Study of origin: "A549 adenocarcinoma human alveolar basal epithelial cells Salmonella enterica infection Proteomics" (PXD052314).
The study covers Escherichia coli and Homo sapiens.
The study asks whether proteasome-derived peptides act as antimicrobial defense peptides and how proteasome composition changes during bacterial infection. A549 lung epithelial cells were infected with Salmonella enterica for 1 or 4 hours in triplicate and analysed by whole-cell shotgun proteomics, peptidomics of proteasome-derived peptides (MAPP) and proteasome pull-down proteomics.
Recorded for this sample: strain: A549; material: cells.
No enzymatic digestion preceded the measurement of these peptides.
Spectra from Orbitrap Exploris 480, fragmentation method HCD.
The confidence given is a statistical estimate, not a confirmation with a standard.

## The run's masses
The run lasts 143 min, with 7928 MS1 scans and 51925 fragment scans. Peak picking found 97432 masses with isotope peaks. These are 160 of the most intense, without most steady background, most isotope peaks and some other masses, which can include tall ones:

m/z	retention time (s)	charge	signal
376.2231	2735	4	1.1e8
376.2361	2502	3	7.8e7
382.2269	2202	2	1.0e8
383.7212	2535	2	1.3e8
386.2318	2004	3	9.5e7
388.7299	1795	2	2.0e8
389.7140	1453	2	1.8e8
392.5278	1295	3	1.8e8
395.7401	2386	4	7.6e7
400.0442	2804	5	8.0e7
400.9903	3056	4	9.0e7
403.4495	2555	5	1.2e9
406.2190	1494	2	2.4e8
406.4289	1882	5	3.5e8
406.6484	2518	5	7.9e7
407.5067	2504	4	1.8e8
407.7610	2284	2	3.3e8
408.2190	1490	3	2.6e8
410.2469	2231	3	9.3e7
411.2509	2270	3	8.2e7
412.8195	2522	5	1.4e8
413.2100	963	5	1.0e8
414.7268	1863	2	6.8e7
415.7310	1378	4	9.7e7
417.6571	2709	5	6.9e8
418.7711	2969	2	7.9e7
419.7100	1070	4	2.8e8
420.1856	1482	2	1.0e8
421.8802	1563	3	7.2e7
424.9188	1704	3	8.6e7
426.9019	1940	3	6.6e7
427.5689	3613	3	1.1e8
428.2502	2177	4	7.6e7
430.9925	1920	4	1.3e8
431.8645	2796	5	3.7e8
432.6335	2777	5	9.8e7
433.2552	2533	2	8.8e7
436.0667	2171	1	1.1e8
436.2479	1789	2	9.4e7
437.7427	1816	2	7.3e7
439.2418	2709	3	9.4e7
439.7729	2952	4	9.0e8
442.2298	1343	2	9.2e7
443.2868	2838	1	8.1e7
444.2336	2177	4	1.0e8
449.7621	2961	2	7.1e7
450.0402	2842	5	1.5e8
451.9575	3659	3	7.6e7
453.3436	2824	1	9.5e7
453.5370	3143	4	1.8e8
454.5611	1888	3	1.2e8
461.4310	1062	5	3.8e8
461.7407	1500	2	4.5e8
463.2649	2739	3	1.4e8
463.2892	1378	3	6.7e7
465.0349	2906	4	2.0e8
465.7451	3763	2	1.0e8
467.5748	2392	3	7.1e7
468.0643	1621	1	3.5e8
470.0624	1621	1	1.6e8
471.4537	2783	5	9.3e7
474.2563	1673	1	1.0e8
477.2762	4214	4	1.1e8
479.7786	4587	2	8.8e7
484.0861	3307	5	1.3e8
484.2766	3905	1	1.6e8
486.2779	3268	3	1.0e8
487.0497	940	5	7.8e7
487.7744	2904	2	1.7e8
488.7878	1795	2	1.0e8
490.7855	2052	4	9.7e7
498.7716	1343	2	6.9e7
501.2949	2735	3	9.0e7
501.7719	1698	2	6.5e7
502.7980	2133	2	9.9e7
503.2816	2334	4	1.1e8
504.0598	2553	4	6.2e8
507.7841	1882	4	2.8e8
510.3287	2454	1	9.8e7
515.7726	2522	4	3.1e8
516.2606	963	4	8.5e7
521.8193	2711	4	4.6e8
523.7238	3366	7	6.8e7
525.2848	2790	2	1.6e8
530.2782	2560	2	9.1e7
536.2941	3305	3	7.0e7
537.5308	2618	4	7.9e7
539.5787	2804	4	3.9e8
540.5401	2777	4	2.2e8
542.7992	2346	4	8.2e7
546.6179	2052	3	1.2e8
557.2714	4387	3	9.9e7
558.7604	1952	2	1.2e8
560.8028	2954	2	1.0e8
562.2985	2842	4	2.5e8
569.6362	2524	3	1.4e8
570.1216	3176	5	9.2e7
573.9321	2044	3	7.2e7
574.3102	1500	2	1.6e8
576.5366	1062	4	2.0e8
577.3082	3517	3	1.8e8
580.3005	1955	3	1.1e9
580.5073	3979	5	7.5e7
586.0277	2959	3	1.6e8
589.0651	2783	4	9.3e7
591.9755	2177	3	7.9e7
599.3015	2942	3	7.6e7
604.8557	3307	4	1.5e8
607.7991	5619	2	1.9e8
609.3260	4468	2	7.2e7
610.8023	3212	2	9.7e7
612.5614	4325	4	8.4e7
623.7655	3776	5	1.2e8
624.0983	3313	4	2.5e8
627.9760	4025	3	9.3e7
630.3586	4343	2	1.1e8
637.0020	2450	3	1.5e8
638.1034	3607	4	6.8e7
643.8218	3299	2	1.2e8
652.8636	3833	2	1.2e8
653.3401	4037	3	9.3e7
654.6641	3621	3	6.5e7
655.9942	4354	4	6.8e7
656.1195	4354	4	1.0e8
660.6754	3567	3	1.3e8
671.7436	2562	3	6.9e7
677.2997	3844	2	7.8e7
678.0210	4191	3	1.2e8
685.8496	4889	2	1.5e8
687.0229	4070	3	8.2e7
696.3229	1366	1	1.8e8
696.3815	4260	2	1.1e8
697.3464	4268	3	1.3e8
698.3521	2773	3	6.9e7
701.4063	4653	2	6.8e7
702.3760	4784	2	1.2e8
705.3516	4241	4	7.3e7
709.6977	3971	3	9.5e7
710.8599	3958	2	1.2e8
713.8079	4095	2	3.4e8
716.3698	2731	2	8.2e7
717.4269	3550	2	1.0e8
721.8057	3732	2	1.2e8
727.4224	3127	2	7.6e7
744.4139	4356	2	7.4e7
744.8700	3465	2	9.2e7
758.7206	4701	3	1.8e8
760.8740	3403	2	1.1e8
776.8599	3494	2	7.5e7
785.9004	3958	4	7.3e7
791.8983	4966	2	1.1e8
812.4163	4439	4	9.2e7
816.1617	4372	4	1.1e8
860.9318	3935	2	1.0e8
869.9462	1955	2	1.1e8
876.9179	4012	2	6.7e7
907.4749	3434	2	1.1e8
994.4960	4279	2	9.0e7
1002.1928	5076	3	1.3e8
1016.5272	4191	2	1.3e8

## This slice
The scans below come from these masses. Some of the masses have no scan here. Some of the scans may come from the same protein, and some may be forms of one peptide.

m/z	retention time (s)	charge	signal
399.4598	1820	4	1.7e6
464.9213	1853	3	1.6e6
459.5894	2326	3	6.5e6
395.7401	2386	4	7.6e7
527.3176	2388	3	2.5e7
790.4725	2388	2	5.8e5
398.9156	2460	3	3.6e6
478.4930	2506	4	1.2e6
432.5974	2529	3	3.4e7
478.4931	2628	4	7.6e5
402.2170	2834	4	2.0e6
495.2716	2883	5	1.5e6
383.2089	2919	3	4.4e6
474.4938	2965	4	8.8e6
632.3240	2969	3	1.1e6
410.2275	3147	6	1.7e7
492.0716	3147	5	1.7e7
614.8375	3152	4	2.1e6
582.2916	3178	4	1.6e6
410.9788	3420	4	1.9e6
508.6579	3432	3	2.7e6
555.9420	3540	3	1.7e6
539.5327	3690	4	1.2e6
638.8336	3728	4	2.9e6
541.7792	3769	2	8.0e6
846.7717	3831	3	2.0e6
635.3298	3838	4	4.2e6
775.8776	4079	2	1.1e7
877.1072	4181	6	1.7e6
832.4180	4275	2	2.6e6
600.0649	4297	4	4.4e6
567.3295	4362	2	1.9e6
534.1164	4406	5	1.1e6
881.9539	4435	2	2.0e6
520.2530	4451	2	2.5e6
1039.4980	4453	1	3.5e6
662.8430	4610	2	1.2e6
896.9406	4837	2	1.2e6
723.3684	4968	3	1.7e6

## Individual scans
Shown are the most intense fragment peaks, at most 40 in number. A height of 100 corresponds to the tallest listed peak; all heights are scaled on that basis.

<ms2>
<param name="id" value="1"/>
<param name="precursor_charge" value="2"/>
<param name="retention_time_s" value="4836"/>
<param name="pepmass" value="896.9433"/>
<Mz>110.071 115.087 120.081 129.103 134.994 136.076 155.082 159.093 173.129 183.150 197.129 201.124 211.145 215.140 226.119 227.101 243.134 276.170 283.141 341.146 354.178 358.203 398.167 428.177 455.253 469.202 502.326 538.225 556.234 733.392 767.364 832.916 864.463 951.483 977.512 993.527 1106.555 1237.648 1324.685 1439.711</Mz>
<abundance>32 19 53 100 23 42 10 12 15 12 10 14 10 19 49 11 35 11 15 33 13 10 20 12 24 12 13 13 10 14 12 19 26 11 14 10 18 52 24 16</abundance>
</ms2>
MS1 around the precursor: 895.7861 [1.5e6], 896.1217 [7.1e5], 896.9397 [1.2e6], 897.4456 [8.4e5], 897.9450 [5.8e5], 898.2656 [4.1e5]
Peaks accounted for:
  502.326 y4
  993.527 y9
  1237.648 y11 +PF
  1324.685 y12 +S
  1439.711 y13 +D
  832.916 y15 2+ +PQ
  226.119 b3 +AGP
  354.178 b4 +Q
  469.202 b5 +D
  556.234 b6 +S
  243.134 y2-H2O
  538.225 b6-H2O
  283.141 int. GPQ
  341.146 int. PQD
  398.167 int. GPQD
  428.177 int. PQDS
  120.081 imm(F)
Candidate peptides:
  AGPQDSPFEGGTFKLEL (0.90)
From: Ubiquitin-conjugating enzyme E2 N (UBE2N, P61088)

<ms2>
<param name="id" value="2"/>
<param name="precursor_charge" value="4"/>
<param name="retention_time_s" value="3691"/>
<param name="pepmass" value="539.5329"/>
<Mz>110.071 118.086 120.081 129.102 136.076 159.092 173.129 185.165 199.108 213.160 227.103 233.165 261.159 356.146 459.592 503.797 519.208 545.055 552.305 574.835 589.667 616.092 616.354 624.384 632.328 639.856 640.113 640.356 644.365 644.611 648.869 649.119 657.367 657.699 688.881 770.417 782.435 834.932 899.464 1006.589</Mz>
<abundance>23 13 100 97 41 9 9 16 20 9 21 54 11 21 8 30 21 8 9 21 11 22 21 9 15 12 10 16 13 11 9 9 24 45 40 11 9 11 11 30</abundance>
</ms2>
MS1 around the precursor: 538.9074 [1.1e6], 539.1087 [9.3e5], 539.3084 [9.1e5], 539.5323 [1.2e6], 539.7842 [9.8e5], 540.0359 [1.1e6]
Peaks accounted for:
  1006.589 y8
  503.797 y8 2+
  574.835 y10 2+ +AA
  640.356 y11 2+ +M
  688.881 y12 2+ +P
  459.592 y12 3+
  770.417 y13 2+ +Y
  834.932 y14 2+ +E
  899.464 y15 2+ +E
  632.328 y16 3+ +P
  261.159 b2 +FL
  129.102 y1-H2O
  233.165 a2
  199.108 int. PE-CO
  227.103 int. PE
  356.146 int. PEE
  519.208 int. PEEY
  120.081 imm(F)
  136.076 imm(Y)
Candidate peptides:
  FLPEEYPMAAPKVRFMTK (0.90)
From: Ubiquitin-conjugating enzyme E2 N (UBE2N, P61088)

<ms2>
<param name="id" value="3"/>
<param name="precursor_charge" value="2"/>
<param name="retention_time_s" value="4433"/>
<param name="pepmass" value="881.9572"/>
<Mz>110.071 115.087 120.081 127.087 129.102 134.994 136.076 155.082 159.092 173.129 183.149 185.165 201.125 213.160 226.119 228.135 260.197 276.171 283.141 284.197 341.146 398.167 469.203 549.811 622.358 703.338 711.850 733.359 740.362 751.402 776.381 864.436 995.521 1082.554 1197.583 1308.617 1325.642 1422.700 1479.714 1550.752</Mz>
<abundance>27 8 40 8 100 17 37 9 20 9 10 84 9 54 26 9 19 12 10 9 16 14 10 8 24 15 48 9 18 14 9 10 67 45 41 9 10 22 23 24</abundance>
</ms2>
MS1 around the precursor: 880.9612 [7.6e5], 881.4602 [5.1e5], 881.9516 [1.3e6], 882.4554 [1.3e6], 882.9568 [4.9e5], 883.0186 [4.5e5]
Peaks accounted for:
  260.197 y2 +KL
  622.358 y6
  751.402 y7 +E
  995.521 y9 +PF
  1082.554 y10 +S
  1197.583 y11 +D
  1325.642 y12 +Q
  1422.700 y13 +P
  711.850 y13 2+
  1479.714 y14 +G
  740.362 y14 2+
  1550.752 y15 +A
  213.160 b2 +VI
  284.197 b3 +A
  1308.617 y12-NH3
  703.338 y13-NH3 2+
  185.165 a2
  127.087 int. GP-CO
  155.082 int. GP
  226.119 int. PQ
  276.171 int. FK
  283.141 int. GPQ
  341.146 int. PQD
  398.167 int. GPQD
  120.081 imm(F)
Candidate peptides:
  VIAGPQDSPFEGGTFKL (0.99)
From: Ubiquitin-conjugating enzyme E2 N (UBE2N, P61088)

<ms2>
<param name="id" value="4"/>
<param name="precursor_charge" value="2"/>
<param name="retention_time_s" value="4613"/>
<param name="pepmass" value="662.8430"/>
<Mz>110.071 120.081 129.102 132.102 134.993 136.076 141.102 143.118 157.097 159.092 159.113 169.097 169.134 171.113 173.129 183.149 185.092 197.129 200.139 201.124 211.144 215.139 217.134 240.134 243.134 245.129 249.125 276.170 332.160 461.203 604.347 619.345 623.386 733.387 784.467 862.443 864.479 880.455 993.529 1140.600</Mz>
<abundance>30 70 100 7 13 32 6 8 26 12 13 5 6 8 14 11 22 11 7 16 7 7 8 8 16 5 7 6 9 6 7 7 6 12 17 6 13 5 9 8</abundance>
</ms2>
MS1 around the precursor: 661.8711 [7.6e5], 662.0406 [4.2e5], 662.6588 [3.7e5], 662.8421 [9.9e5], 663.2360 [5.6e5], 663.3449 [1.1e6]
Peaks accounted for:
  132.102 y1 +L
  864.479 y8
  993.529 y9 +E
  1140.600 y10 +F
  185.092 b2 +SP
  332.160 b3 +F
  461.203 b4 +E
  243.134 y2-H2O
  157.097 a2
  120.081 imm(F)
Candidate peptides:
  SPFEGGTFKLEL (0.90)
From: Ubiquitin-conjugating enzyme E2 N (UBE2N, P61088)

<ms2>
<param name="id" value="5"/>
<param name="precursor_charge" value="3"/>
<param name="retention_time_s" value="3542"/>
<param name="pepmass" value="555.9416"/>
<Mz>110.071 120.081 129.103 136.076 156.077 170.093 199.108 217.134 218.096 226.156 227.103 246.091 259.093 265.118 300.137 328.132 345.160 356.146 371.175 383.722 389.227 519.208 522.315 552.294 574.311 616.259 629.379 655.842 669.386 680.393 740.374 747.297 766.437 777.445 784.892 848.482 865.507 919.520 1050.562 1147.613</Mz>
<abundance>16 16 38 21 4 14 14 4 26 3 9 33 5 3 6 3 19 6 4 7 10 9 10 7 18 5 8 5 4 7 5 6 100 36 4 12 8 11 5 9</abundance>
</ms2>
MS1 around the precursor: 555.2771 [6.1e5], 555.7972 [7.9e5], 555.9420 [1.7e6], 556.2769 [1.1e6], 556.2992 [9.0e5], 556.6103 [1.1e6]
Peaks accounted for:
  552.294 y4
  680.393 y5 +K
  777.445 y6 +P
  389.227 y6 2+
  848.482 y7 +A
  919.520 y8 +A
  1050.562 y9 +M
  1147.613 y10 +P
  574.311 y10 2+
  655.842 y11 2+ +Y
  784.892 y13 2+ +EE
  227.103 b2 +PE
  356.146 b3 +E
  519.208 b4 +Y
  616.259 b5 +P
  747.297 b6 +M
  199.108 a2
  300.137 int. PMA
  371.175 int. PMAA
  120.081 imm(F)
  136.076 imm(Y)
Candidate peptides:
  PEEYPMAAPKVRFM (0.99)
From: Ubiquitin-conjugating enzyme E2 N (UBE2N, P61088)

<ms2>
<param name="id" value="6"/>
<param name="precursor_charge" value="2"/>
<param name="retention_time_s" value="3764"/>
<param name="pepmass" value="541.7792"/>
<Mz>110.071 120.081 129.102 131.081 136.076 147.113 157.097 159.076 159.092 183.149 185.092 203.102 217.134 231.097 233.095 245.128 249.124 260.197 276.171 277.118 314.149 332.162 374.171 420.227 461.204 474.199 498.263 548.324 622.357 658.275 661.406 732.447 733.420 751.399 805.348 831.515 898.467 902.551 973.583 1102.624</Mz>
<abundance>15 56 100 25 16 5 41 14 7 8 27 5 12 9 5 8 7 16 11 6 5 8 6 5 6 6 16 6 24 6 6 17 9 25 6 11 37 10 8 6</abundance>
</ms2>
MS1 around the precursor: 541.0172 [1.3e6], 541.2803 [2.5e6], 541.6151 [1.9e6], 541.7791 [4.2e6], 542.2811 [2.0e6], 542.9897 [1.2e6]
Relative to scan 4, this peptide measures about 242.13 Da lighter. Shared peaks include that scan's b2, b3 and b4. Shifted by that mass: that scan's y8 to 622.357 (y6 here), y9 to 751.399 (y7 here), y10 to 898.467 (y8 here).
Peaks accounted for:
  260.197 y2 +KL
  622.357 y6
  751.399 y7 +E
  898.467 y8 +F
  498.263 y9 2+ +P
  185.092 b2 +SP
  332.162 b3 +F
  461.204 b4 +E
  314.149 b3-H2O
  805.348 b8-H2O
  157.097 a2
  131.081 int. GT-CO
  159.076 int. GT
  217.134 int. PF-CO
  245.128 int. PF
  249.124 int. TF
  276.171 int. FK
  277.118 int. FE
  374.171 int. PFE
  120.081 imm(F)
Candidate peptides:
  SPFEGGTFKL (0.99)
From: Ubiquitin-conjugating enzyme E2 N (UBE2N, P61088)

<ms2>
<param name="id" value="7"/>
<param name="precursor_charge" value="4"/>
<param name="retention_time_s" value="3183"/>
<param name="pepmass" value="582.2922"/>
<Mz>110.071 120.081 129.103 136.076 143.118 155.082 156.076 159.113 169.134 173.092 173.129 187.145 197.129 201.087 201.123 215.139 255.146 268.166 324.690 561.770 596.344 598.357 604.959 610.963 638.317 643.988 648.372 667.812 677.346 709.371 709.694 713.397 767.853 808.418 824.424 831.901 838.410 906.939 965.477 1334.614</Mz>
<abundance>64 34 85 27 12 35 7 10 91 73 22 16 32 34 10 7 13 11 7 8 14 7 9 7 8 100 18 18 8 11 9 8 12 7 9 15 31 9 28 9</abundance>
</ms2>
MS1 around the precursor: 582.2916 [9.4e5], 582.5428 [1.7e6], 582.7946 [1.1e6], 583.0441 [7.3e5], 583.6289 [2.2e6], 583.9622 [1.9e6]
Peaks accounted for:
  255.146 y2 +HV
  561.770 y9 2+
  1334.614 y11 +PD
  667.812 y11 2+
  767.853 y13 2+ +AE
  831.901 y14 2+ +K
  965.477 y17 2+ +PGI
  643.988 y17 3+
  201.087 b2 +AE
  173.092 a2
  155.082 int. PG
  169.134 int. PV-CO
  197.129 int. PV
  268.166 int. PGI
  596.344 int. PGIKAE
  110.071 imm(H)
  120.081 imm(F)
  136.076 imm(Y)
Candidate peptides:
  AEPVPGIKAEPDESNARYFHV (0.90)
From: Ubiquitin-conjugating enzyme E2 N (UBE2N, P61088) (or a close relative)

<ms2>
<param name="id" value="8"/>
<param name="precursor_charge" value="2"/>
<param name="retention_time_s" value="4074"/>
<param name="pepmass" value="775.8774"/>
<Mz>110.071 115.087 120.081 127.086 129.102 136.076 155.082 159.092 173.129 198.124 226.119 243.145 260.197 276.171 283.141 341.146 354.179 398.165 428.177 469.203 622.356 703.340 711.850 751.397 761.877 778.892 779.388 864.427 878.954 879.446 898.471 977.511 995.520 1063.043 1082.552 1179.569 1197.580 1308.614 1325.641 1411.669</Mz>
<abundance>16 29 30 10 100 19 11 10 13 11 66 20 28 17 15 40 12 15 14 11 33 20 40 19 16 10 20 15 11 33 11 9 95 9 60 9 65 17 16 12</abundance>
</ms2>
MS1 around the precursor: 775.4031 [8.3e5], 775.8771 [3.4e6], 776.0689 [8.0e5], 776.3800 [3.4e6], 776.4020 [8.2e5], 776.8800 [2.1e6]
Compared with scan 3, the neutral mass is about 212.16 Da lighter. Recurring here: scan 3's y2, y6, y7, y9, y10, y11, y12 and y13 2+.
Peaks accounted for:
  260.197 y2 +KL
  622.356 y6
  751.397 y7 +E
  898.471 y8 +F
  995.520 y9 +P
  1082.552 y10 +S
  1197.580 y11 +D
  1325.641 y12 +Q
  711.850 y13 2+ +P
  226.119 b3 +AGP
  354.179 b4 +Q
  469.203 b5 +D
  977.511 y9-H2O
  1179.569 y11-H2O
  1308.614 y12-NH3
  703.340 y13-NH3 2+
  198.124 a3
  127.086 int. GP-CO
  155.082 int. GP
  276.171 int. FK
  283.141 int. GPQ
  341.146 int. PQD
  398.165 int. GPQD
  428.177 int. PQDS
  120.081 imm(F)
Candidate peptides:
  AGPQDSPFEGGTFKL (0.99)
From: Ubiquitin-conjugating enzyme E2 N (UBE2N, P61088)

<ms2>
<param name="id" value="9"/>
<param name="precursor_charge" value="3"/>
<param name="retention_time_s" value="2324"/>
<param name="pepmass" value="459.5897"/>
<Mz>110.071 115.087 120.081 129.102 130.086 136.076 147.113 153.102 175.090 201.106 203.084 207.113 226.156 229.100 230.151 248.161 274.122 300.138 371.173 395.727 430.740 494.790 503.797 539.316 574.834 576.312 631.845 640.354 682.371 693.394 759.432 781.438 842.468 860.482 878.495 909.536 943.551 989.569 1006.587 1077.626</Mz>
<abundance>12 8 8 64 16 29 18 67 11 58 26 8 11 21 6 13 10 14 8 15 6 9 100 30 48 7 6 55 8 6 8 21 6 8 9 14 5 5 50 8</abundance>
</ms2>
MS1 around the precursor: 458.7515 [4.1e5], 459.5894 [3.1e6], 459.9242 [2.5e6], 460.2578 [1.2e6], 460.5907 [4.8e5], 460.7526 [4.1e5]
Compared with scan 2, the neutral mass is about 778.36 Da lighter. Shared peaks include that scan's y8, y8 2+, y10 2+ and y11 2+.
Peaks accounted for:
  147.113 y1 +K
  248.161 y2 +T
  682.371 y5 +RFM
  781.438 y6 +V
  909.536 y7 +K
  1006.587 y8 +P
  503.797 y8 2+
  1077.626 y9 +A
  539.316 y9 2+
  574.834 y10 2+ +A
  640.354 y11 2+ +M
  229.100 b2 +PM
  300.138 b3 +A
  371.173 b4 +A
  129.102 y1-H2O
  130.086 y1-NH3
  230.151 y2-H2O
  989.569 y8-NH3
  494.790 y8-H2O 2+
  631.845 y11-NH3 2+
  201.106 a2
  175.090 int. MA-CO
  203.084 int. MA
  226.156 int. PK
  274.122 int. MAA
  759.432 int. PKVRFM
  120.081 imm(F)
Candidate peptides:
  PMAAPKVRFMTK (0.99)
From: Ubiquitin-conjugating enzyme E2 N (UBE2N, P61088) (or a close relative)

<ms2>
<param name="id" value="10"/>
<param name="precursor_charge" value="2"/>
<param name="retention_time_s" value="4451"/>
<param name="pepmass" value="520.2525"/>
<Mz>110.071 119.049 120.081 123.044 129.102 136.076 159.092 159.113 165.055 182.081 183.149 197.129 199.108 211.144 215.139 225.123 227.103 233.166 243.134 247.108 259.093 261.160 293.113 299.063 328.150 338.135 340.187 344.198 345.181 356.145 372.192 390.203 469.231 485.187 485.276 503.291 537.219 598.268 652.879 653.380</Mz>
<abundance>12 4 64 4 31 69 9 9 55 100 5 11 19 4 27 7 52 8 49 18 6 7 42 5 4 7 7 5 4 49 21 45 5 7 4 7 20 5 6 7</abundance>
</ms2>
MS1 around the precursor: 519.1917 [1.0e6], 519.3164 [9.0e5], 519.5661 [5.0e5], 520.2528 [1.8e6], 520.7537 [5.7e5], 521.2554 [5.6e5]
Peaks accounted for:
  182.081 y1 +Y
  537.219 y4 +PEE
  243.134 b2 +EL
  390.203 b3 +F
  503.291 b4 +L
  293.113 y2-H2O
  225.123 b2-H2O
  372.192 b3-H2O
  485.276 b4-H2O
  215.139 a2
  183.149 int. LP-CO
  199.108 int. PE-CO
  211.144 int. LP
  227.103 int. PE
  233.166 int. LF-CO
  259.093 int. EE
  261.160 int. LF
  338.135 int. PEE-H2O
  340.187 int. LPE
  356.145 int. PEE
  469.231 int. LPEE
  120.081 imm(F)
  136.076 imm(Y)
Candidate peptides:
  ELFLPEEY (0.99)
From: Ubiquitin-conjugating enzyme E2 N (UBE2N, P61088)

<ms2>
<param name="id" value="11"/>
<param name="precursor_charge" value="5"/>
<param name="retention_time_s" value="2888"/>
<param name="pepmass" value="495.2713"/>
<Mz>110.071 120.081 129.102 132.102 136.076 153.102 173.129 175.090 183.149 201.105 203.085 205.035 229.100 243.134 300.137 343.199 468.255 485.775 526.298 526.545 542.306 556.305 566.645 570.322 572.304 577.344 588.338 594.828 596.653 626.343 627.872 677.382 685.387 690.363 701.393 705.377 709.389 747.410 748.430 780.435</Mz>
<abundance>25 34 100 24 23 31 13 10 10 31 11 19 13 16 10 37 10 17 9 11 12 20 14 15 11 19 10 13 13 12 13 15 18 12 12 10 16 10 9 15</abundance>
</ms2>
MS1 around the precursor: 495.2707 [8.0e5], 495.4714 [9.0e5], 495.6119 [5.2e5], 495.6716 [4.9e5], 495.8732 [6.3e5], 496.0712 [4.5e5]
Peaks accounted for:
  132.102 y1 +L
  588.338 y5
  685.387 y6 +P
  343.199 y6 2+
  626.343 y15 3+
  701.393 y17 3+ +PK
  229.100 b2 +PM
  300.137 b3 +A
  596.653 b15 3+
  570.322 y5-H2O
  677.382 b7-H2O
  201.105 a2
  175.090 int. MA-CO
  203.085 int. MA
  542.306 int. KIYH
  110.071 imm(H)
  120.081 imm(F)
  136.076 imm(Y)
Candidate peptides:
  PMAAPKVRFM(ox)TKIYHPNVDKL (0.90)
From: Ubiquitin-conjugating enzyme E2 N (UBE2N, P61088) (or a close relative)

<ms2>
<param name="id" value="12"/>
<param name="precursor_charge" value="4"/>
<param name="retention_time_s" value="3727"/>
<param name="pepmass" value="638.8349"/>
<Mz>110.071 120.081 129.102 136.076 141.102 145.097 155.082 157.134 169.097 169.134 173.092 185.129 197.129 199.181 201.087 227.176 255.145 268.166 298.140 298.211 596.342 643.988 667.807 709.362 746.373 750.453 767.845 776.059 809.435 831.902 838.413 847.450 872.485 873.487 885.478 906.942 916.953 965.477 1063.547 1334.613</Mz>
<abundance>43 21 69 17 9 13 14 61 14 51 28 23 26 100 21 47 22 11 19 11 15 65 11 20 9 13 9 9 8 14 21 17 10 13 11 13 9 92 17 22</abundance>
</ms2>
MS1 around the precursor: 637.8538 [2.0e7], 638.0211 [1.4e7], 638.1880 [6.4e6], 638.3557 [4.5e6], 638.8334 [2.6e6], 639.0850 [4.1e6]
Against scan 7, this peptide measures about 226.17 Da heavier. The peaks in common include that scan's y2, y11, y11 2+, y13 2+, y14 2+, y17 2+ and y17 3+.
Peaks accounted for:
  255.145 y2 +HV
  1334.613 y11
  667.807 y11 2+
  767.845 y13 2+ +AE
  831.902 y14 2+ +K
  916.953 y16 2+ +GI
  965.477 y17 2+ +P
  643.988 y17 3+
  1063.547 y19 2+ +PV
  709.362 y19 3+
  776.059 y21 3+ +AE
  227.176 b2 +LL
  298.211 b3 +A
  199.181 a2
  155.082 int. PG
  157.134 int. LA-CO
  169.134 int. PV-CO
  173.092 int. AE-CO
  185.129 int. LA
  197.129 int. PV
  201.087 int. AE
  268.166 int. PGI
  298.140 int. AEP
  596.342 int. PGIKAE
  110.071 imm(H)
  120.081 imm(F)
  136.076 imm(Y)
Candidate peptides:
  LLAEPVPGIKAEPDESNARYFHV (0.90)
From: Ubiquitin-conjugating enzyme E2 N (UBE2N, P61088) (or a close relative)

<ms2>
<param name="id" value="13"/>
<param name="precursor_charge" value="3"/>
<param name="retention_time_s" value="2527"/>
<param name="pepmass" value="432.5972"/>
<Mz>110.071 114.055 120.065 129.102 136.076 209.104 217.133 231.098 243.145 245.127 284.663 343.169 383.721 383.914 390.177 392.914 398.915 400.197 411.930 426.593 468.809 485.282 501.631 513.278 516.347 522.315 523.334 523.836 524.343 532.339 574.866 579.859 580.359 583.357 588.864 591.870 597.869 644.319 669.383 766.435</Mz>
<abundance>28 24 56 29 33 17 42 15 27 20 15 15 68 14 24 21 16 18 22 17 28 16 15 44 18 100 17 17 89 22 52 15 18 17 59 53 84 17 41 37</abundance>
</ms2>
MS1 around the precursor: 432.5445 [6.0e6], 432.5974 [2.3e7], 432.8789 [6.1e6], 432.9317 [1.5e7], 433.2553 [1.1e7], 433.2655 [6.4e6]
Peaks accounted for:
  120.065 y1 +T
  591.870 y10 2+
  114.055 b1 +(ac)-A
  524.343 b9 2+
  588.864 b10 2+ +E
  231.098 y2-H2O
  583.357 y10-NH3 2+
  579.859 b10-H2O 2+
  426.593 precursor-H2O 3+
  580.359 b10-H2O 2+ isotope
Candidate peptides:
  (ac)-AGLPRRIIKET (0.55)
From: Ubiquitin-conjugating enzyme E2 N (UBE2N, P61088), if the peptide is right

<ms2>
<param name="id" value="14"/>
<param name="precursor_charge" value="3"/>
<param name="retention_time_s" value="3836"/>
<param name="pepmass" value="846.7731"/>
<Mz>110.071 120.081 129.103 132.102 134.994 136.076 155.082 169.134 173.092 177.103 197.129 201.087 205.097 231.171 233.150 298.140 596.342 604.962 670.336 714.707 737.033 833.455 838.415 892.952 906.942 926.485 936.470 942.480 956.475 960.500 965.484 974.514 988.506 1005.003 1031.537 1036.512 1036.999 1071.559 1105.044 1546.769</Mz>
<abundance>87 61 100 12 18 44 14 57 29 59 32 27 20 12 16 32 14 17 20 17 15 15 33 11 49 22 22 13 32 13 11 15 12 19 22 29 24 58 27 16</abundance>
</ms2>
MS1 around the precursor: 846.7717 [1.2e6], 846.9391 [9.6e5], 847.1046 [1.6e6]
Against scan 7, this peptide measures about 212.16 Da heavier. The peaks in common include scan 7's b2. Shifted by that mass, divided by the ion's charge: that scan's y11 to 1546.769 (y13 here), y17 2+ to 1071.559 (y19 2+ here).
Peaks accounted for:
  132.102 y1 +I
  231.171 y2 +V
  1546.769 y13
  838.415 y14 2+ +E
  1071.559 y19 2+
  201.087 b2 +AE
  298.140 b3 +P
  1036.512 b19 2+
  1105.044 b20 2+ +H
  173.092 a2
  155.082 int. PG
  169.134 int. PV-CO
  197.129 int. PV
  596.342 int. PGIKAE
  110.071 imm(H)
  120.081 imm(F)
  136.076 imm(Y)
Candidate peptides:
  AEPVPGIKAEPDESNARYFHVVI (0.90)
From: Ubiquitin-conjugating enzyme E2 N (UBE2N, P61088) (or a close relative)

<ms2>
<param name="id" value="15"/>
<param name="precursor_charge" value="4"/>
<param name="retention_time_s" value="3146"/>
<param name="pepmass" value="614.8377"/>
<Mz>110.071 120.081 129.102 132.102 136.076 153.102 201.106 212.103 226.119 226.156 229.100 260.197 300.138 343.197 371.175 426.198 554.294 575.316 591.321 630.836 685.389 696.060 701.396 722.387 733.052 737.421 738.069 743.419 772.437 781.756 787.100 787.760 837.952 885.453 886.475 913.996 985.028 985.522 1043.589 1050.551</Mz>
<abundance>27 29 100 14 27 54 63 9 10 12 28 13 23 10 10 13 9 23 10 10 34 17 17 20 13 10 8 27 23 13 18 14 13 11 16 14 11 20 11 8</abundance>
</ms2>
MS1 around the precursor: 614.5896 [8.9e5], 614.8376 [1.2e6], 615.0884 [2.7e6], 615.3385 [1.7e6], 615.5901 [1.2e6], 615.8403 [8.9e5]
Relative to scan 11, the neutral mass is about 16.00 Da lighter. Shared peaks include that scan's b2, b3, y1, y6 and y6 2+. Shifted by that mass, divided by the ion's charge: scan 11's b15 3+ to 591.321, y17 3+ to 696.060.
Peaks accounted for:
  132.102 y1 +L
  260.197 y2 +K
  685.389 y6
  343.197 y6 2+
  1043.589 y17 2+
  696.060 y17 3+
  743.419 y19 3+ +AA
  787.100 y20 3+ +M
  229.100 b2 +PM
  300.138 b3 +A
  371.175 b4 +A
  886.475 b15 2+
  591.321 b15 3+
  733.052 b19 3+
  201.106 a2
  212.103 int. PN
  226.156 int. PK
  426.198 int. PNVD
  554.294 int. PNVDK
  110.071 imm(H)
  120.081 imm(F)
  136.076 imm(Y)
Candidate peptides:
  PMAAPKVRFMTKIYHPNVDKL (0.90)
From: Ubiquitin-conjugating enzyme E2 N (UBE2N, P61088) (or a close relative)

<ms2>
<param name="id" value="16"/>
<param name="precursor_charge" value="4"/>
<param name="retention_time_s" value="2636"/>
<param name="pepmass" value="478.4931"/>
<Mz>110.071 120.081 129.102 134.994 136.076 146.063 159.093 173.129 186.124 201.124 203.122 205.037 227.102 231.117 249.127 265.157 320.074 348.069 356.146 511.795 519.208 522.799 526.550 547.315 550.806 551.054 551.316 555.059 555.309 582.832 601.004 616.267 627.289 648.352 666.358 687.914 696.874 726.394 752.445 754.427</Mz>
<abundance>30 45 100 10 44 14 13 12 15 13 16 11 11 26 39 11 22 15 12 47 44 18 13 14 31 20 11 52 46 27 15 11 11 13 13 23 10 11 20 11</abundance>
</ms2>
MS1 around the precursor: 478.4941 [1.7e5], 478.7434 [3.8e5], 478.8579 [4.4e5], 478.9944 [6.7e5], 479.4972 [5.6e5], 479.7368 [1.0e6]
Compared with scan 5, the neutral mass is about 245.14 Da heavier. Shared peaks include that scan's b2, b3, b4 and b5. Moved by the same mass, divided by the ion's charge: scan 5's y6 2+ to 511.795 (y8 2+ here), y10 2+ to 696.874 (y12 2+ here).
Peaks accounted for:
  511.795 y8 2+
  547.315 y9 2+ +A
  582.832 y10 2+ +A
  648.352 y11 2+ +M
  696.874 y12 2+ +P
  227.102 b2 +PE
  356.146 b3 +E
  519.208 b4 +Y
  616.267 b5 +P
  129.102 y1-H2O
  120.081 imm(F)
  136.076 imm(Y)
Candidate peptides:
  PEEYPMAAPKVRFM(ox)TK (0.90)
From: Ubiquitin-conjugating enzyme E2 N (UBE2N, P61088)

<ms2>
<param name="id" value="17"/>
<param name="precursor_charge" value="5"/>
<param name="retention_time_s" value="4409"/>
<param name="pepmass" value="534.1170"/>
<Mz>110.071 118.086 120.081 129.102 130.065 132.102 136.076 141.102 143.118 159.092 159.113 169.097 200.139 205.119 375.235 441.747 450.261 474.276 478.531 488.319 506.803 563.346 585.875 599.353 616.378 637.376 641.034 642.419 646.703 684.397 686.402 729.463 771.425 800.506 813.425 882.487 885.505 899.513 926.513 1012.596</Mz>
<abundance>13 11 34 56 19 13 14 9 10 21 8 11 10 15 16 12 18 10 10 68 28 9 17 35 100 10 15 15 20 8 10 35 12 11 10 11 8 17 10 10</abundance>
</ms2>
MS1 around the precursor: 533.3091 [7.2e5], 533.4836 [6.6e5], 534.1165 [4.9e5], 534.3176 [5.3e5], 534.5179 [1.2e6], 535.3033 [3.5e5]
Peaks accounted for:
  118.086 y1 +V
  375.235 y3 +RT
  488.319 y4 +I
  616.378 y5 +Q
  729.463 y6 +L
  800.506 y7 +A
  899.513 b8
  450.261 b8 2+
  1012.596 b9 +I
  506.803 b9 2+
  563.346 b10 2+ +L
  885.505 b15 2+
  646.703 b17 3+ +PA
  684.397 b18 3+ +L
  599.353 y5-NH3
  141.102 b3-H2O 2+
  882.487 b8-NH3
  441.747 b8-NH3 2+
  169.097 int. PA
  159.092 imm(W)
Candidate peptides:
  KLGRICLDILKDKWSPALQIRTV (0.90)
From: Ubiquitin-conjugating enzyme E2 N (UBE2N, P61088)

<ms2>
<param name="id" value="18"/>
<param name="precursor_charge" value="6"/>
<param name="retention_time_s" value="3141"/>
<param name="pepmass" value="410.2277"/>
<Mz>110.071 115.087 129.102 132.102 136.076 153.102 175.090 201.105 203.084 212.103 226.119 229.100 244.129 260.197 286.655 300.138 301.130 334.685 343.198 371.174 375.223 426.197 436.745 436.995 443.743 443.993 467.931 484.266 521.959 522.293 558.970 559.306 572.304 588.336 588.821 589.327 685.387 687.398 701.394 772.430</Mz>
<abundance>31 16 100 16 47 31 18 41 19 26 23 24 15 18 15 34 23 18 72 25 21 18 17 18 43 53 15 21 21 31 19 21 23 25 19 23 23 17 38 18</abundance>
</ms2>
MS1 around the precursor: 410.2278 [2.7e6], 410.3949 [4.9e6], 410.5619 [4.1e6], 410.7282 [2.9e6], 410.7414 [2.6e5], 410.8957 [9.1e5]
Same neutral mass as scan 15, in a different charge state and at about the same time. Recurring here: scan 15's b2, b3, b4, y1, y2, y6 and y6 2+.
Peaks accounted for:
  132.102 y1 +L
  260.197 y2 +K
  375.223 y3 +D
  588.336 y5 +NV
  685.387 y6 +P
  343.198 y6 2+
  229.100 b2 +PM
  300.138 b3 +A
  371.174 b4 +A
  334.685 y6-NH3 2+
  201.105 a2
  426.197 int. PNVD
  110.071 imm(H)
  136.076 imm(Y)
Candidate peptides:
  PMAAPKVRFMTKIYHPNVDKL (0.90)
From: Ubiquitin-conjugating enzyme E2 N (UBE2N, P61088) (or a close relative)

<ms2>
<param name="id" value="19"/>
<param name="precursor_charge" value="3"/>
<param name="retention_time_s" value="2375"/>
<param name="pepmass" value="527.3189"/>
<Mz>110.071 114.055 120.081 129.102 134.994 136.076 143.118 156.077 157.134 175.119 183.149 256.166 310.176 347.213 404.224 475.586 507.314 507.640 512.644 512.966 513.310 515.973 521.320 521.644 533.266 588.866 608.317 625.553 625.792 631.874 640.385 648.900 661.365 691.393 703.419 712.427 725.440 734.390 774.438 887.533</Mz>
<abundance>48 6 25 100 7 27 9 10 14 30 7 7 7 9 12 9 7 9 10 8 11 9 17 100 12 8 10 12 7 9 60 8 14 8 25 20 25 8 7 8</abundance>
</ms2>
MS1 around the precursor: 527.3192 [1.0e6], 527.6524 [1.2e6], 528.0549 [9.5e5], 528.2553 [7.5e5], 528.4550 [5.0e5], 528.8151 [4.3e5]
Peaks accounted for:
  175.119 y1 +R
  404.224 y3 +TQ
  533.266 y4 +E
  661.365 y5 +K
  887.533 y7 +II
  648.900 y10 2+ +PRR
  114.055 b1 +(ac)-A
  347.213 b6 2+
  588.866 b10 2+
  703.419 b12 2+ +TQ
  513.310 y8-H2O 2+
  640.385 y10-NH3 2+
  725.440 y12-NH3 2+
  256.166 a3
  521.320 precursor-H2O 3+
  521.644 precursor-NH3 3+
Candidate peptides:
  (ac)-AGLPRRIIKETQR (0.99)
From: Ubiquitin-conjugating enzyme E2 N (UBE2N, P61088)

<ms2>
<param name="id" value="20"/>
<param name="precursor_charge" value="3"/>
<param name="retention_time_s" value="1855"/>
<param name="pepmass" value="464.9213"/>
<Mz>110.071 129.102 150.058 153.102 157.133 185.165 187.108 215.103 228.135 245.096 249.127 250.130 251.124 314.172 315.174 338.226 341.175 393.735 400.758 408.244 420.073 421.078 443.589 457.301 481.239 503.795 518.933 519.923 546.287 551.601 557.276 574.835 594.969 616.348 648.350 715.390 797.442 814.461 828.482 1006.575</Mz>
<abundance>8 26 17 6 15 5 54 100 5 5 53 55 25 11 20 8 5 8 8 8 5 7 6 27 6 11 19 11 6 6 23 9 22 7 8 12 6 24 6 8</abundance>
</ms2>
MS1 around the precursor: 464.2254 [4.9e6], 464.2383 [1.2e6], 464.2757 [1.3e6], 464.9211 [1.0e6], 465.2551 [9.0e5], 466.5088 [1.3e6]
Against scan 9, this peptide measures about 15.99 Da heavier. Shared peaks include scan 9's y8, y8 2+ and y10 2+. Moved by the same mass, divided by the ion's charge: scan 9's b2 to 245.096, y11 2+ to 648.350.
Peaks accounted for:
  1006.575 y8
  503.795 y8 2+
  574.835 y10 2+ +AA
  648.350 y11 2+ +M(ox)
  245.096 b2 +PM(ox)
  129.102 y1-H2O
  616.348 y11-CH4SO 2+
  443.589 precursor-CH4SO 3+
Candidate peptides:
  PM(ox)AAPKVRFMTK (0.90)
From: Ubiquitin-conjugating enzyme E2 N (UBE2N, P61088) (or a close relative)

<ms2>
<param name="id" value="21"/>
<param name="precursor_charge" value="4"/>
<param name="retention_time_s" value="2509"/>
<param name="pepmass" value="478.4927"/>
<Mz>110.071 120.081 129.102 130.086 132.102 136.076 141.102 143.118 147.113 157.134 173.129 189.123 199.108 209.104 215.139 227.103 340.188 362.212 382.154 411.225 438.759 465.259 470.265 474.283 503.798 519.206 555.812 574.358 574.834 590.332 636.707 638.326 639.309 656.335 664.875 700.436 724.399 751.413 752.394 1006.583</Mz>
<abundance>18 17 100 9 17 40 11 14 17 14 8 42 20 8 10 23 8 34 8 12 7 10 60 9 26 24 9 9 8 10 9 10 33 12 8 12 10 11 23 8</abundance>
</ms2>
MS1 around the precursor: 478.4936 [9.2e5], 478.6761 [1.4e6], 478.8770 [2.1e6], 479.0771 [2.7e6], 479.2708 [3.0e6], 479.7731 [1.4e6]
Relative to scan 20, the neutral mass is about 518.20 Da heavier. The peaks in common include that scan's y8, y8 2+ and y10 2+.
Peaks accounted for:
  147.113 y1 +K
  1006.583 y8
  503.798 y8 2+
  574.834 y10 2+ +AA
  227.103 b2 +PE
  519.206 b4 +EY
  129.102 y1-H2O
  130.086 y1-NH3
  199.108 a2
  120.081 imm(F)
  136.076 imm(Y)
Candidate peptides:
  PEEYPM(ox)AAPKVRFMTK (0.90)
From: Ubiquitin-conjugating enzyme E2 N (UBE2N, P61088)

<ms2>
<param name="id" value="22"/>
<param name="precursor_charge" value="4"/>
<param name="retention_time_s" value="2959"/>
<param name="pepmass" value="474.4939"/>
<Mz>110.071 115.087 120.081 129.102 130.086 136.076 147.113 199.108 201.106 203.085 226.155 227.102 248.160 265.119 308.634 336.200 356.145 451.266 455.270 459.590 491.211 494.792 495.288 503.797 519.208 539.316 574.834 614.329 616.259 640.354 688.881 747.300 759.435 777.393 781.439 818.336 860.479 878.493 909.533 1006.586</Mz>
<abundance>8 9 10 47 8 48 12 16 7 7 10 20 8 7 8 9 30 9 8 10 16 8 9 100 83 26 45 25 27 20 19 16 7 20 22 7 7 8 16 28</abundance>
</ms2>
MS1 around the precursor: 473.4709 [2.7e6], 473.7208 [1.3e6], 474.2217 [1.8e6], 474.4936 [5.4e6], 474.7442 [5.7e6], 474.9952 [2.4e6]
Against scan 21, this peptide measures about 16.00 Da lighter. The peaks in common include scan 21's b2, b4, y1, y8, y8 2+ and y10 2+.
Peaks accounted for:
  147.113 y1 +K
  248.160 y2 +T
  781.439 y6
  909.533 y7 +K
  455.270 y7 2+
  1006.586 y8 +P
  503.797 y8 2+
  336.200 y8 3+
  539.316 y9 2+ +A
  574.834 y10 2+ +A
  640.354 y11 2+ +M
  688.881 y12 2+ +P
  459.590 y12 3+
  227.102 b2 +PE
  356.145 b3 +E
  519.208 b4 +Y
  616.259 b5 +P
  747.300 b6 +M
  818.336 b7 +A
  129.102 y1-H2O
  130.086 y1-NH3
  494.792 y8-H2O 2+
  495.288 y8-NH3 2+
  199.108 a2
  491.211 a4
  203.085 int. MA
  226.155 int. PK
  759.435 int. PKVRFM
  120.081 imm(F)
  136.076 imm(Y)
Candidate peptides:
  PEEYPMAAPKVRFMTK (0.99)
From: Ubiquitin-conjugating enzyme E2 N (UBE2N, P61088)

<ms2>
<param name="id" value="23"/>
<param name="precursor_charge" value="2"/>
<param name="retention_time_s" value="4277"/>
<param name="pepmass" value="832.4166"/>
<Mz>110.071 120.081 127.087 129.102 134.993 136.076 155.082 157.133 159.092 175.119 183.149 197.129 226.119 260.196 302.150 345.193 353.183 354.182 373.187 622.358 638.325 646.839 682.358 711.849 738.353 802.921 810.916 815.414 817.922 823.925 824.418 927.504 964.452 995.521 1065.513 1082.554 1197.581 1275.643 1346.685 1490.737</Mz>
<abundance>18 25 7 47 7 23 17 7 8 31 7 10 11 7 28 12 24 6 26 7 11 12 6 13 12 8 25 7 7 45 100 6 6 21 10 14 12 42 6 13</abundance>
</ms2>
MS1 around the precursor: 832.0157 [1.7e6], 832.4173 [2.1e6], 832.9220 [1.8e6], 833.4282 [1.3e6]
Compared with scan 3, the neutral mass is about 99.08 Da lighter. Shared peaks include that scan's y2, y6, y9, y10, y11 and y13 2+.
Peaks accounted for:
  260.196 y2 +KL
  622.358 y6
  995.521 y9 +PFE
  1082.554 y10 +S
  1197.581 y11 +D
  711.849 y13 2+ +PQ
  157.133 a2
  120.081 imm(F)
Candidate peptides:
  IAGPQDSPFEGGTFKL (0.90)
From: Ubiquitin-conjugating enzyme E2 N (UBE2N, P61088)
Likely interfering peptide: PGFAPLTSRGSQQYR, 2+, precursor 832.93. Ions: b2 155.082, y1 175.119, b3 302.150, b4 373.187, y6 738.353, b9 927.504, b14 1490.737

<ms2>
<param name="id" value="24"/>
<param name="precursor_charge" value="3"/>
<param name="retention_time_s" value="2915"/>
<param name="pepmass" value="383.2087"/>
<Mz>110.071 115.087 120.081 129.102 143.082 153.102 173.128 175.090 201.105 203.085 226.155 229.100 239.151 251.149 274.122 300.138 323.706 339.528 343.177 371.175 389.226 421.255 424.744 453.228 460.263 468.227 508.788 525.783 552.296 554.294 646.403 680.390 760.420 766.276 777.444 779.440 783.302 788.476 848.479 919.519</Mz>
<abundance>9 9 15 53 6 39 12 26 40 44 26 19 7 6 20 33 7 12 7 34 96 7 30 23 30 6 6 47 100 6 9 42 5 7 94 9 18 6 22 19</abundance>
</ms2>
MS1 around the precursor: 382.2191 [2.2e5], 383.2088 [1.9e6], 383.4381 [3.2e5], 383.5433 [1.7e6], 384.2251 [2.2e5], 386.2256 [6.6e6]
Relative to scan 9, this peptide measures about 229.14 Da lighter. Recurring here: that scan's b2, b3 and b4. Shifted by that mass, divided by the ion's charge: scan 9's y5 to 453.228 (y3 here), y6 to 552.296 (y4 here), y7 to 680.390 (y5 here), y8 to 777.444 (y6 here), y8 2+ to 389.226 (y6 2+ here).
Peaks accounted for:
  453.228 y3 +RFM
  552.296 y4 +V
  680.390 y5 +K
  777.444 y6 +P
  389.226 y6 2+
  848.479 y7 +A
  424.744 y7 2+
  919.519 y8 +A
  460.263 y8 2+
  525.783 y9 2+ +M
  229.100 b2 +PM
  300.138 b3 +A
  371.175 b4 +A
  468.227 b5 +P
  760.420 y6-NH3
  201.105 a2
  343.177 a4
  115.087 int. AA-CO
  143.082 int. AA
  175.090 int. MA-CO
  203.085 int. MA
  226.155 int. PK
  274.122 int. MAA
  120.081 imm(F)
Candidate peptides:
  PMAAPKVRFM (0.99)
From: Ubiquitin-conjugating enzyme E2 N (UBE2N, P61088) (or a close relative)

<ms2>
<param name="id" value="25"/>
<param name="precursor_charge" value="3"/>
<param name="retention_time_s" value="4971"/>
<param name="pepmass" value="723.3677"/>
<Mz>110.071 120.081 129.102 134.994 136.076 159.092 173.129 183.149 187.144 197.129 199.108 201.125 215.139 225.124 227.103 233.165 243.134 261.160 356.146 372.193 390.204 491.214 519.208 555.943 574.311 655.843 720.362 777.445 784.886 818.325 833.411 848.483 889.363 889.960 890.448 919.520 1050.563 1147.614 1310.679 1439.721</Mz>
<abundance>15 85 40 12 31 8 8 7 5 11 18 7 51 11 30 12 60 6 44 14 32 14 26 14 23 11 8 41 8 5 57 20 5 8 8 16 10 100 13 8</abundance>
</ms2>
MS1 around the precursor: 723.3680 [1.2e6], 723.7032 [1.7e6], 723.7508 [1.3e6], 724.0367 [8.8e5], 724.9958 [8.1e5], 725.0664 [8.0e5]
Compared with scan 5, this peptide measures about 502.28 Da heavier. Recurring here: that scan's y6, y7, y8, y9, y10, y10 2+, y11 2+ and y13 2+.
Peaks accounted for:
  777.445 y6
  848.483 y7 +A
  919.520 y8 +A
  1050.563 y9 +M
  1147.614 y10 +P
  574.311 y10 2+
  1310.679 y11 +Y
  655.843 y11 2+
  1439.721 y12 +E
  720.362 y12 2+
  784.886 y13 2+ +E
  833.411 y14 2+ +P
  889.960 y15 2+ +L
  243.134 b2 +EL
  390.204 b3 +F
  225.124 b2-H2O
  372.193 b3-H2O
  215.139 a2
  199.108 int. PE-CO
  227.103 int. PE
  233.165 int. LF-CO
  261.160 int. LF
  356.146 int. PEE
  519.208 int. PEEY
  120.081 imm(F)
  136.076 imm(Y)
Candidate peptides:
  ELFLPEEYPMAAPKVRFM (0.99)
From: Ubiquitin-conjugating enzyme E2 N (UBE2N, P61088)

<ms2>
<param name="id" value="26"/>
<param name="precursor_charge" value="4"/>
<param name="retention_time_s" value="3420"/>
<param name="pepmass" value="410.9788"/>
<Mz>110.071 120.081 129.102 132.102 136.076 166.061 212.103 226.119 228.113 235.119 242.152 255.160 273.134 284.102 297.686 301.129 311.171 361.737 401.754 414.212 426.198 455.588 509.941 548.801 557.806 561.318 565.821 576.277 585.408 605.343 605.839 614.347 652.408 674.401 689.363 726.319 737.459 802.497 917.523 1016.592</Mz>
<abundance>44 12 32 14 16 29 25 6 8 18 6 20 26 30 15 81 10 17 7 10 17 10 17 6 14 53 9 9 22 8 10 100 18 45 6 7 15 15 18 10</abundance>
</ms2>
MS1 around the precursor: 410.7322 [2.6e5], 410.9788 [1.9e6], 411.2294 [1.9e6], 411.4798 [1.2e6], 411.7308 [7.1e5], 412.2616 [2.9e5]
Peaks accounted for:
  132.102 y1 +L
  561.318 y5
  674.401 y6 +L
  802.497 y7 +K
  401.754 y7 2+
  917.523 y8 +D
  1016.592 y9 +V
  565.821 y10 2+ +N
  614.347 y11 2+ +P
  455.588 y12 3+ +H
  509.941 y13 3+ +Y
  414.212 b3 +IYH
  605.343 y11-H2O 2+
  605.839 y11-NH3 2+
  212.103 int. PN
  235.119 int. HP
  273.134 int. YH-CO
  301.129 int. YH
  311.171 int. PNV
  426.198 int. PNVD
  110.071 imm(H)
  136.076 imm(Y)
Candidate peptides:
  IYHPNVDKLGRICL (0.99)
From: Ubiquitin-conjugating enzyme E2 N (UBE2N, P61088)

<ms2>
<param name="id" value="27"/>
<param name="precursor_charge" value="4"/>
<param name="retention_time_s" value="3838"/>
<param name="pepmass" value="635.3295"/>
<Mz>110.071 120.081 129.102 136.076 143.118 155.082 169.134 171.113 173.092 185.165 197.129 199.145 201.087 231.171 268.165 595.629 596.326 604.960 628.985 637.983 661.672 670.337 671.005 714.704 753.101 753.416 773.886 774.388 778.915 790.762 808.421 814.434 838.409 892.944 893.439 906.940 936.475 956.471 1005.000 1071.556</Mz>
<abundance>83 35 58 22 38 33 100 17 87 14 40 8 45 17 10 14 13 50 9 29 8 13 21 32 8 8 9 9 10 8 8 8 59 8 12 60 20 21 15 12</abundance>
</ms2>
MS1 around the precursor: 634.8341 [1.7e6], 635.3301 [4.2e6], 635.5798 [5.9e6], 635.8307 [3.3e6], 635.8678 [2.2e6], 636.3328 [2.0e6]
Same neutral mass as scan 14, in a different charge state and at about the same time. Shared peaks include that scan's b2, y2, y14 2+ and y19 2+.
Peaks accounted for:
  231.171 y2 +VI
  773.886 y13 2+
  838.409 y14 2+ +E
  1071.556 y19 2+
  714.704 y19 3+
  201.087 b2 +AE
  173.092 a2
  268.165 int. PGI
  110.071 imm(H)
  120.081 imm(F)
  136.076 imm(Y)
  774.388 y13 2+ isotope
Candidate peptides:
  AEPVPGIKAEPDESNARYFHVVI (0.60)
From: Ubiquitin-conjugating enzyme E2 N (UBE2N, P61088) (or a close relative), if the peptide is right

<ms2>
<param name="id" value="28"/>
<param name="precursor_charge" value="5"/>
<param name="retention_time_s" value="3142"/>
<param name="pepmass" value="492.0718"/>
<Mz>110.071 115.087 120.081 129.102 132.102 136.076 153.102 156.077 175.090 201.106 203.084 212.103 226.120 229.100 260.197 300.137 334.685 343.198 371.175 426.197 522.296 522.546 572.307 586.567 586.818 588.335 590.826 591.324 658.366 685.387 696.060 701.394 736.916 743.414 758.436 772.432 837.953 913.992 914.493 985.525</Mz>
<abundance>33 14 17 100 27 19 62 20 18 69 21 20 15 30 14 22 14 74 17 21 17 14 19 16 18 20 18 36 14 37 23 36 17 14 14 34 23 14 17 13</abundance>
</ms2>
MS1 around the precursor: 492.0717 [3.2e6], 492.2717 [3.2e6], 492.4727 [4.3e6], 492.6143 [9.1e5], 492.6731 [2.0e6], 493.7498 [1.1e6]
The same neutral mass as scan 18, at another charge and at about the same time. Recurring here: scan 18's b2, b3, b4, y1, y2, y5, y6 and y6 2+.
Peaks accounted for:
  132.102 y1 +L
  260.197 y2 +K
  588.335 y5 +NVD
  685.387 y6 +P
  343.198 y6 2+
  696.060 y17 3+
  743.414 y19 3+ +AA
  229.100 b2 +PM
  300.137 b3 +A
  371.175 b4 +A
  591.324 b15 3+
  334.685 y6-NH3 2+
  201.106 a2
  175.090 int. MA-CO
  203.084 int. MA
  212.103 int. PN
  426.197 int. PNVD
  110.071 imm(H)
  120.081 imm(F)
  136.076 imm(Y)
Candidate peptides:
  PMAAPKVRFMTKIYHPNVDKL (0.90)
From: Ubiquitin-conjugating enzyme E2 N (UBE2N, P61088) (or a close relative)

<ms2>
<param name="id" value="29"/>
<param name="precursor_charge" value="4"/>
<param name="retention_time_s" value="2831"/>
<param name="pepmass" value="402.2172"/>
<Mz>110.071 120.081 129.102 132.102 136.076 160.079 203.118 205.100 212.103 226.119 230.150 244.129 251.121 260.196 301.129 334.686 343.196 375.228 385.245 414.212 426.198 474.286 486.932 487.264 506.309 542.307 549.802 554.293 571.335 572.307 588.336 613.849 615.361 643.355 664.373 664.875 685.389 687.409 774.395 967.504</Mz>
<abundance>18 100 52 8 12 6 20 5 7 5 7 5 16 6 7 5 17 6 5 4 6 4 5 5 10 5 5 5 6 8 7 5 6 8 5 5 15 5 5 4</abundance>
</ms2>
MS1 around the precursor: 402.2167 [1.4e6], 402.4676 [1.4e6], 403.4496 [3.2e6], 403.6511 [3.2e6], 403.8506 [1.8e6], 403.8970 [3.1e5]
Compared with scan 15, this peptide measures about 850.48 Da lighter. Recurring here: scan 15's y1, y2, y6 and y6 2+.
Peaks accounted for:
  132.102 y1 +L
  260.196 y2 +K
  375.228 y3 +D
  588.336 y5 +NV
  685.389 y6 +P
  343.196 y6 2+
  549.802 y9 2+ +IYH
  613.849 y10 2+ +K
  664.373 y11 2+ +T
  486.932 y12 3+ +M
  334.686 y6-NH3 2+
  967.504 y8-H2O
  251.121 a2
  212.103 int. PN
  230.150 int. TK
  244.129 int. DK
  301.129 int. YH
  414.212 int. IYH
  426.198 int. PNVD
  542.307 int. KIYH
  554.293 int. PNVDK
  110.071 imm(H)
  120.081 imm(F)
  136.076 imm(Y)
  487.264 y12 3+ isotope
  664.875 y11 2+ isotope
Candidate peptides:
  FMTKIYHPNVDKL (0.99)
From: Ubiquitin-conjugating enzyme E2 N (UBE2N, P61088) (or a close relative)

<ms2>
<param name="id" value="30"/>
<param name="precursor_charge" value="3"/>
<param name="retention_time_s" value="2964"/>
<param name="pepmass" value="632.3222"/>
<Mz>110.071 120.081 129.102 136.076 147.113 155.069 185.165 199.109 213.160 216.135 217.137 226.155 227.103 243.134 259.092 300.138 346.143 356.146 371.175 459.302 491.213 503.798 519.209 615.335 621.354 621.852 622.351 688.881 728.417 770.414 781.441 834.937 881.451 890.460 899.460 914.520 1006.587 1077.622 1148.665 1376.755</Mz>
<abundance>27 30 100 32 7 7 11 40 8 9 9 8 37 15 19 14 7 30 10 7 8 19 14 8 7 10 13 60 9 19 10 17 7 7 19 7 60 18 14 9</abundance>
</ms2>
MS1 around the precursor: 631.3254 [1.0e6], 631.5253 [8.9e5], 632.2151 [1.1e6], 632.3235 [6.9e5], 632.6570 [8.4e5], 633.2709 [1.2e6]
The same neutral mass as scan 22, in a different charge state and at about the same time. Recurring here: scan 22's b2, b3, b4, y1, y6, y8, y8 2+ and y12 2+.
Peaks accounted for:
  147.113 y1 +K
  781.441 y6
  1006.587 y8 +PK
  503.798 y8 2+
  1077.622 y9 +A
  1148.665 y10 +A
  1376.755 y12 +PM
  688.881 y12 2+
  770.414 y13 2+ +Y
  834.937 y14 2+ +E
  899.460 y15 2+ +E
  227.103 b2 +PE
  356.146 b3 +E
  519.209 b4 +Y
  129.102 y1-H2O
  199.109 a2
  491.213 a4
  226.155 int. PK
  259.092 int. EE
  300.138 int. PMA
  371.175 int. PMAA
  120.081 imm(F)
  136.076 imm(Y)
Candidate peptides:
  PEEYPMAAPKVRFMTK (0.99)
From: Ubiquitin-conjugating enzyme E2 N (UBE2N, P61088)

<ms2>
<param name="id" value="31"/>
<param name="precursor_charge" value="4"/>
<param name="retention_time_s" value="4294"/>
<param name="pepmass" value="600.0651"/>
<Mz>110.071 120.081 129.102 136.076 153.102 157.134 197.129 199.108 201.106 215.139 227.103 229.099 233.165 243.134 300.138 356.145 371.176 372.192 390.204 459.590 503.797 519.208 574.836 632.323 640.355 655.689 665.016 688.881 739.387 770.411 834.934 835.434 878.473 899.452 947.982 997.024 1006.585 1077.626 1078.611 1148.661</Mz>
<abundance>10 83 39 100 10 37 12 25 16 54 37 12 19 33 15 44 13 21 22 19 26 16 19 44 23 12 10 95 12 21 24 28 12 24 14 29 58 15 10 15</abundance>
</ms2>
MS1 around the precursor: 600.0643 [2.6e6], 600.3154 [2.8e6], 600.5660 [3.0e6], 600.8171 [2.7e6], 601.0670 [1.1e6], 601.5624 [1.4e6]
Relative to scan 25, the neutral mass is about 229.15 Da heavier. The peaks in common include that scan's b2 and b3. Shifted by that mass, divided by the ion's charge: scan 25's y6 to 1006.585 (y8 here), y7 to 1077.626 (y9 here), y8 to 1148.661 (y10 here), y10 2+ to 688.881 (y12 2+ here), y11 2+ to 770.411 (y13 2+ here).
Peaks accounted for:
  1006.585 y8
  503.797 y8 2+
  1077.626 y9 +A
  1148.661 y10 +A
  574.836 y10 2+
  640.355 y11 2+ +M
  688.881 y12 2+ +P
  459.590 y12 3+
  770.411 y13 2+ +Y
  834.934 y14 2+ +E
  899.452 y15 2+ +E
  947.982 y16 2+ +P
  632.323 y16 3+
  243.134 b2 +EL
  390.204 b3 +F
  129.102 y1-H2O
  372.192 b3-H2O
  215.139 a2
  199.108 int. PE-CO
  201.106 int. PM-CO
  227.103 int. PE
  229.099 int. PM
  300.138 int. PMA
  356.145 int. PEE
  371.176 int. PMAA
  519.208 int. PEEY
  120.081 imm(F)
  136.076 imm(Y)
  835.434 y14 2+ isotope
Candidate peptides:
  ELFLPEEYPMAAPKVRFMTK (0.99)
From: Ubiquitin-conjugating enzyme E2 N (UBE2N, P61088)

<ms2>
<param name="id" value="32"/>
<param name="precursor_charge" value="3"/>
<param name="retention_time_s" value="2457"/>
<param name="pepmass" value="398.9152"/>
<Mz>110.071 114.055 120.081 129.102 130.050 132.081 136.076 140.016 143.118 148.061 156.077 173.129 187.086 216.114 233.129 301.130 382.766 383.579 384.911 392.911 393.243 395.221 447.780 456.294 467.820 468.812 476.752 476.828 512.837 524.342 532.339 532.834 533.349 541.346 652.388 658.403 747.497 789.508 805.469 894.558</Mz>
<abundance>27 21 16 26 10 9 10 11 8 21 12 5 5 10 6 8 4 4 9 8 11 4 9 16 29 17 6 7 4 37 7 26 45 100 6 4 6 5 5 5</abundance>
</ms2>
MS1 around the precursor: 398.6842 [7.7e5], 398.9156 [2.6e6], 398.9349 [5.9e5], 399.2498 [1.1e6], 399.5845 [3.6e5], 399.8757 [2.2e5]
Compared with scan 19, this peptide measures about 385.21 Da lighter. The peaks in common include that scan's b1. Moved by the same mass, divided by the ion's charge: scan 19's y4 to 148.061 (y1 here), y10 2+ to 456.294 (y7 2+ here).
Peaks accounted for:
  148.061 y1 +E
  456.294 y7 2+
  512.837 y8 2+ +L
  541.346 y9 2+ +G
  114.055 b1 +(ac)-A
  524.342 b9 2+
  130.050 y1-H2O
  894.558 y7-NH3
  447.780 y7-NH3 2+
  532.339 y9-H2O 2+
  532.834 y9-NH3 2+
  392.911 precursor-H2O 3+
  393.243 precursor-NH3 3+
Candidate peptides:
  (ac)-AGLPRRIIKE (0.90)
From: Ubiquitin-conjugating enzyme E2 N (UBE2N, P61088)

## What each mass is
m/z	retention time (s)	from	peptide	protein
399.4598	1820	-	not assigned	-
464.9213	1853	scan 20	PM(ox)AAPKVRFMTK	UBE2N (or a close relative)
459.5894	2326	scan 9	PMAAPKVRFMTK	UBE2N (or a close relative)
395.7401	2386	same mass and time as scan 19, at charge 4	(ac)-AGLPRRIIKETQR	UBE2N
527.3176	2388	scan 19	(ac)-AGLPRRIIKETQR	UBE2N
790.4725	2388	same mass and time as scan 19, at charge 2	(ac)-AGLPRRIIKETQR	UBE2N
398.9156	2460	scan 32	(ac)-AGLPRRIIKE	UBE2N
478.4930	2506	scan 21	PEEYPM(ox)AAPKVRFMTK	UBE2N
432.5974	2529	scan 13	(ac)-AGLPRRIIKET (uncertain)	UBE2N, if the peptide is right
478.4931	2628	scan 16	PEEYPMAAPKVRFM(ox)TK	UBE2N
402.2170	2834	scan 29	FMTKIYHPNVDKL	UBE2N (or a close relative)
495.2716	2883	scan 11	PMAAPKVRFM(ox)TKIYHPNVDKL	UBE2N (or a close relative)
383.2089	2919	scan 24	PMAAPKVRFM	UBE2N (or a close relative)
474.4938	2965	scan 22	PEEYPMAAPKVRFMTK	UBE2N
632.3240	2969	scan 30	PEEYPMAAPKVRFMTK	UBE2N
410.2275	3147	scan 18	PMAAPKVRFMTKIYHPNVDKL	UBE2N (or a close relative)
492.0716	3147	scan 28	PMAAPKVRFMTKIYHPNVDKL	UBE2N (or a close relative)
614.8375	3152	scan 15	PMAAPKVRFMTKIYHPNVDKL	UBE2N (or a close relative)
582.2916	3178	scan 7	AEPVPGIKAEPDESNARYFHV	UBE2N (or a close relative)
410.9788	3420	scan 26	IYHPNVDKLGRICL	UBE2N
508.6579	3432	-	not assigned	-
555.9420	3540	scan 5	PEEYPMAAPKVRFM	UBE2N
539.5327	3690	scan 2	FLPEEYPMAAPKVRFMTK	UBE2N
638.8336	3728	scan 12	LLAEPVPGIKAEPDESNARYFHV	UBE2N (or a close relative)
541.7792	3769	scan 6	SPFEGGTFKL	UBE2N
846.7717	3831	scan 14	AEPVPGIKAEPDESNARYFHVVI	UBE2N (or a close relative)
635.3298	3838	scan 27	AEPVPGIKAEPDESNARYFHVVI (uncertain)	UBE2N (or a close relative), if the peptide is right
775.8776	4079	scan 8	AGPQDSPFEGGTFKL	UBE2N
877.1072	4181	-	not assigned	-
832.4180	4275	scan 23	IAGPQDSPFEGGTFKL	UBE2N
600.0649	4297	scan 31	ELFLPEEYPMAAPKVRFMTK	UBE2N
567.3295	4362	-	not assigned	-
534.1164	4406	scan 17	KLGRICLDILKDKWSPALQIRTV	UBE2N
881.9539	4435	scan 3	VIAGPQDSPFEGGTFKL	UBE2N
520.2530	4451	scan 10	ELFLPEEY	UBE2N
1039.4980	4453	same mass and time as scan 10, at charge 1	ELFLPEEY	UBE2N
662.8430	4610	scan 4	SPFEGGTFKLEL	UBE2N
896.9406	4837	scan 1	AGPQDSPFEGGTFKLEL	UBE2N
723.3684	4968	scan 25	ELFLPEEYPMAAPKVRFM	UBE2N

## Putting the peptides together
- Scans 1, 2, 3, 4, 5, 6, 7, 8, 9, 10, 11, 12, 14, 15, 16, 17, 18, 19, 20, 21, 22, 23, 24, 25, 26, 28, 29, 30, 31 and 32: 23 peptides of Ubiquitin-conjugating enzyme E2 N (UBE2N, P61088). These scans cover residues 2-104 of its 152 residues. 7 of the peptides could also come from a close relative. Scans 13 and 27 may belong here too.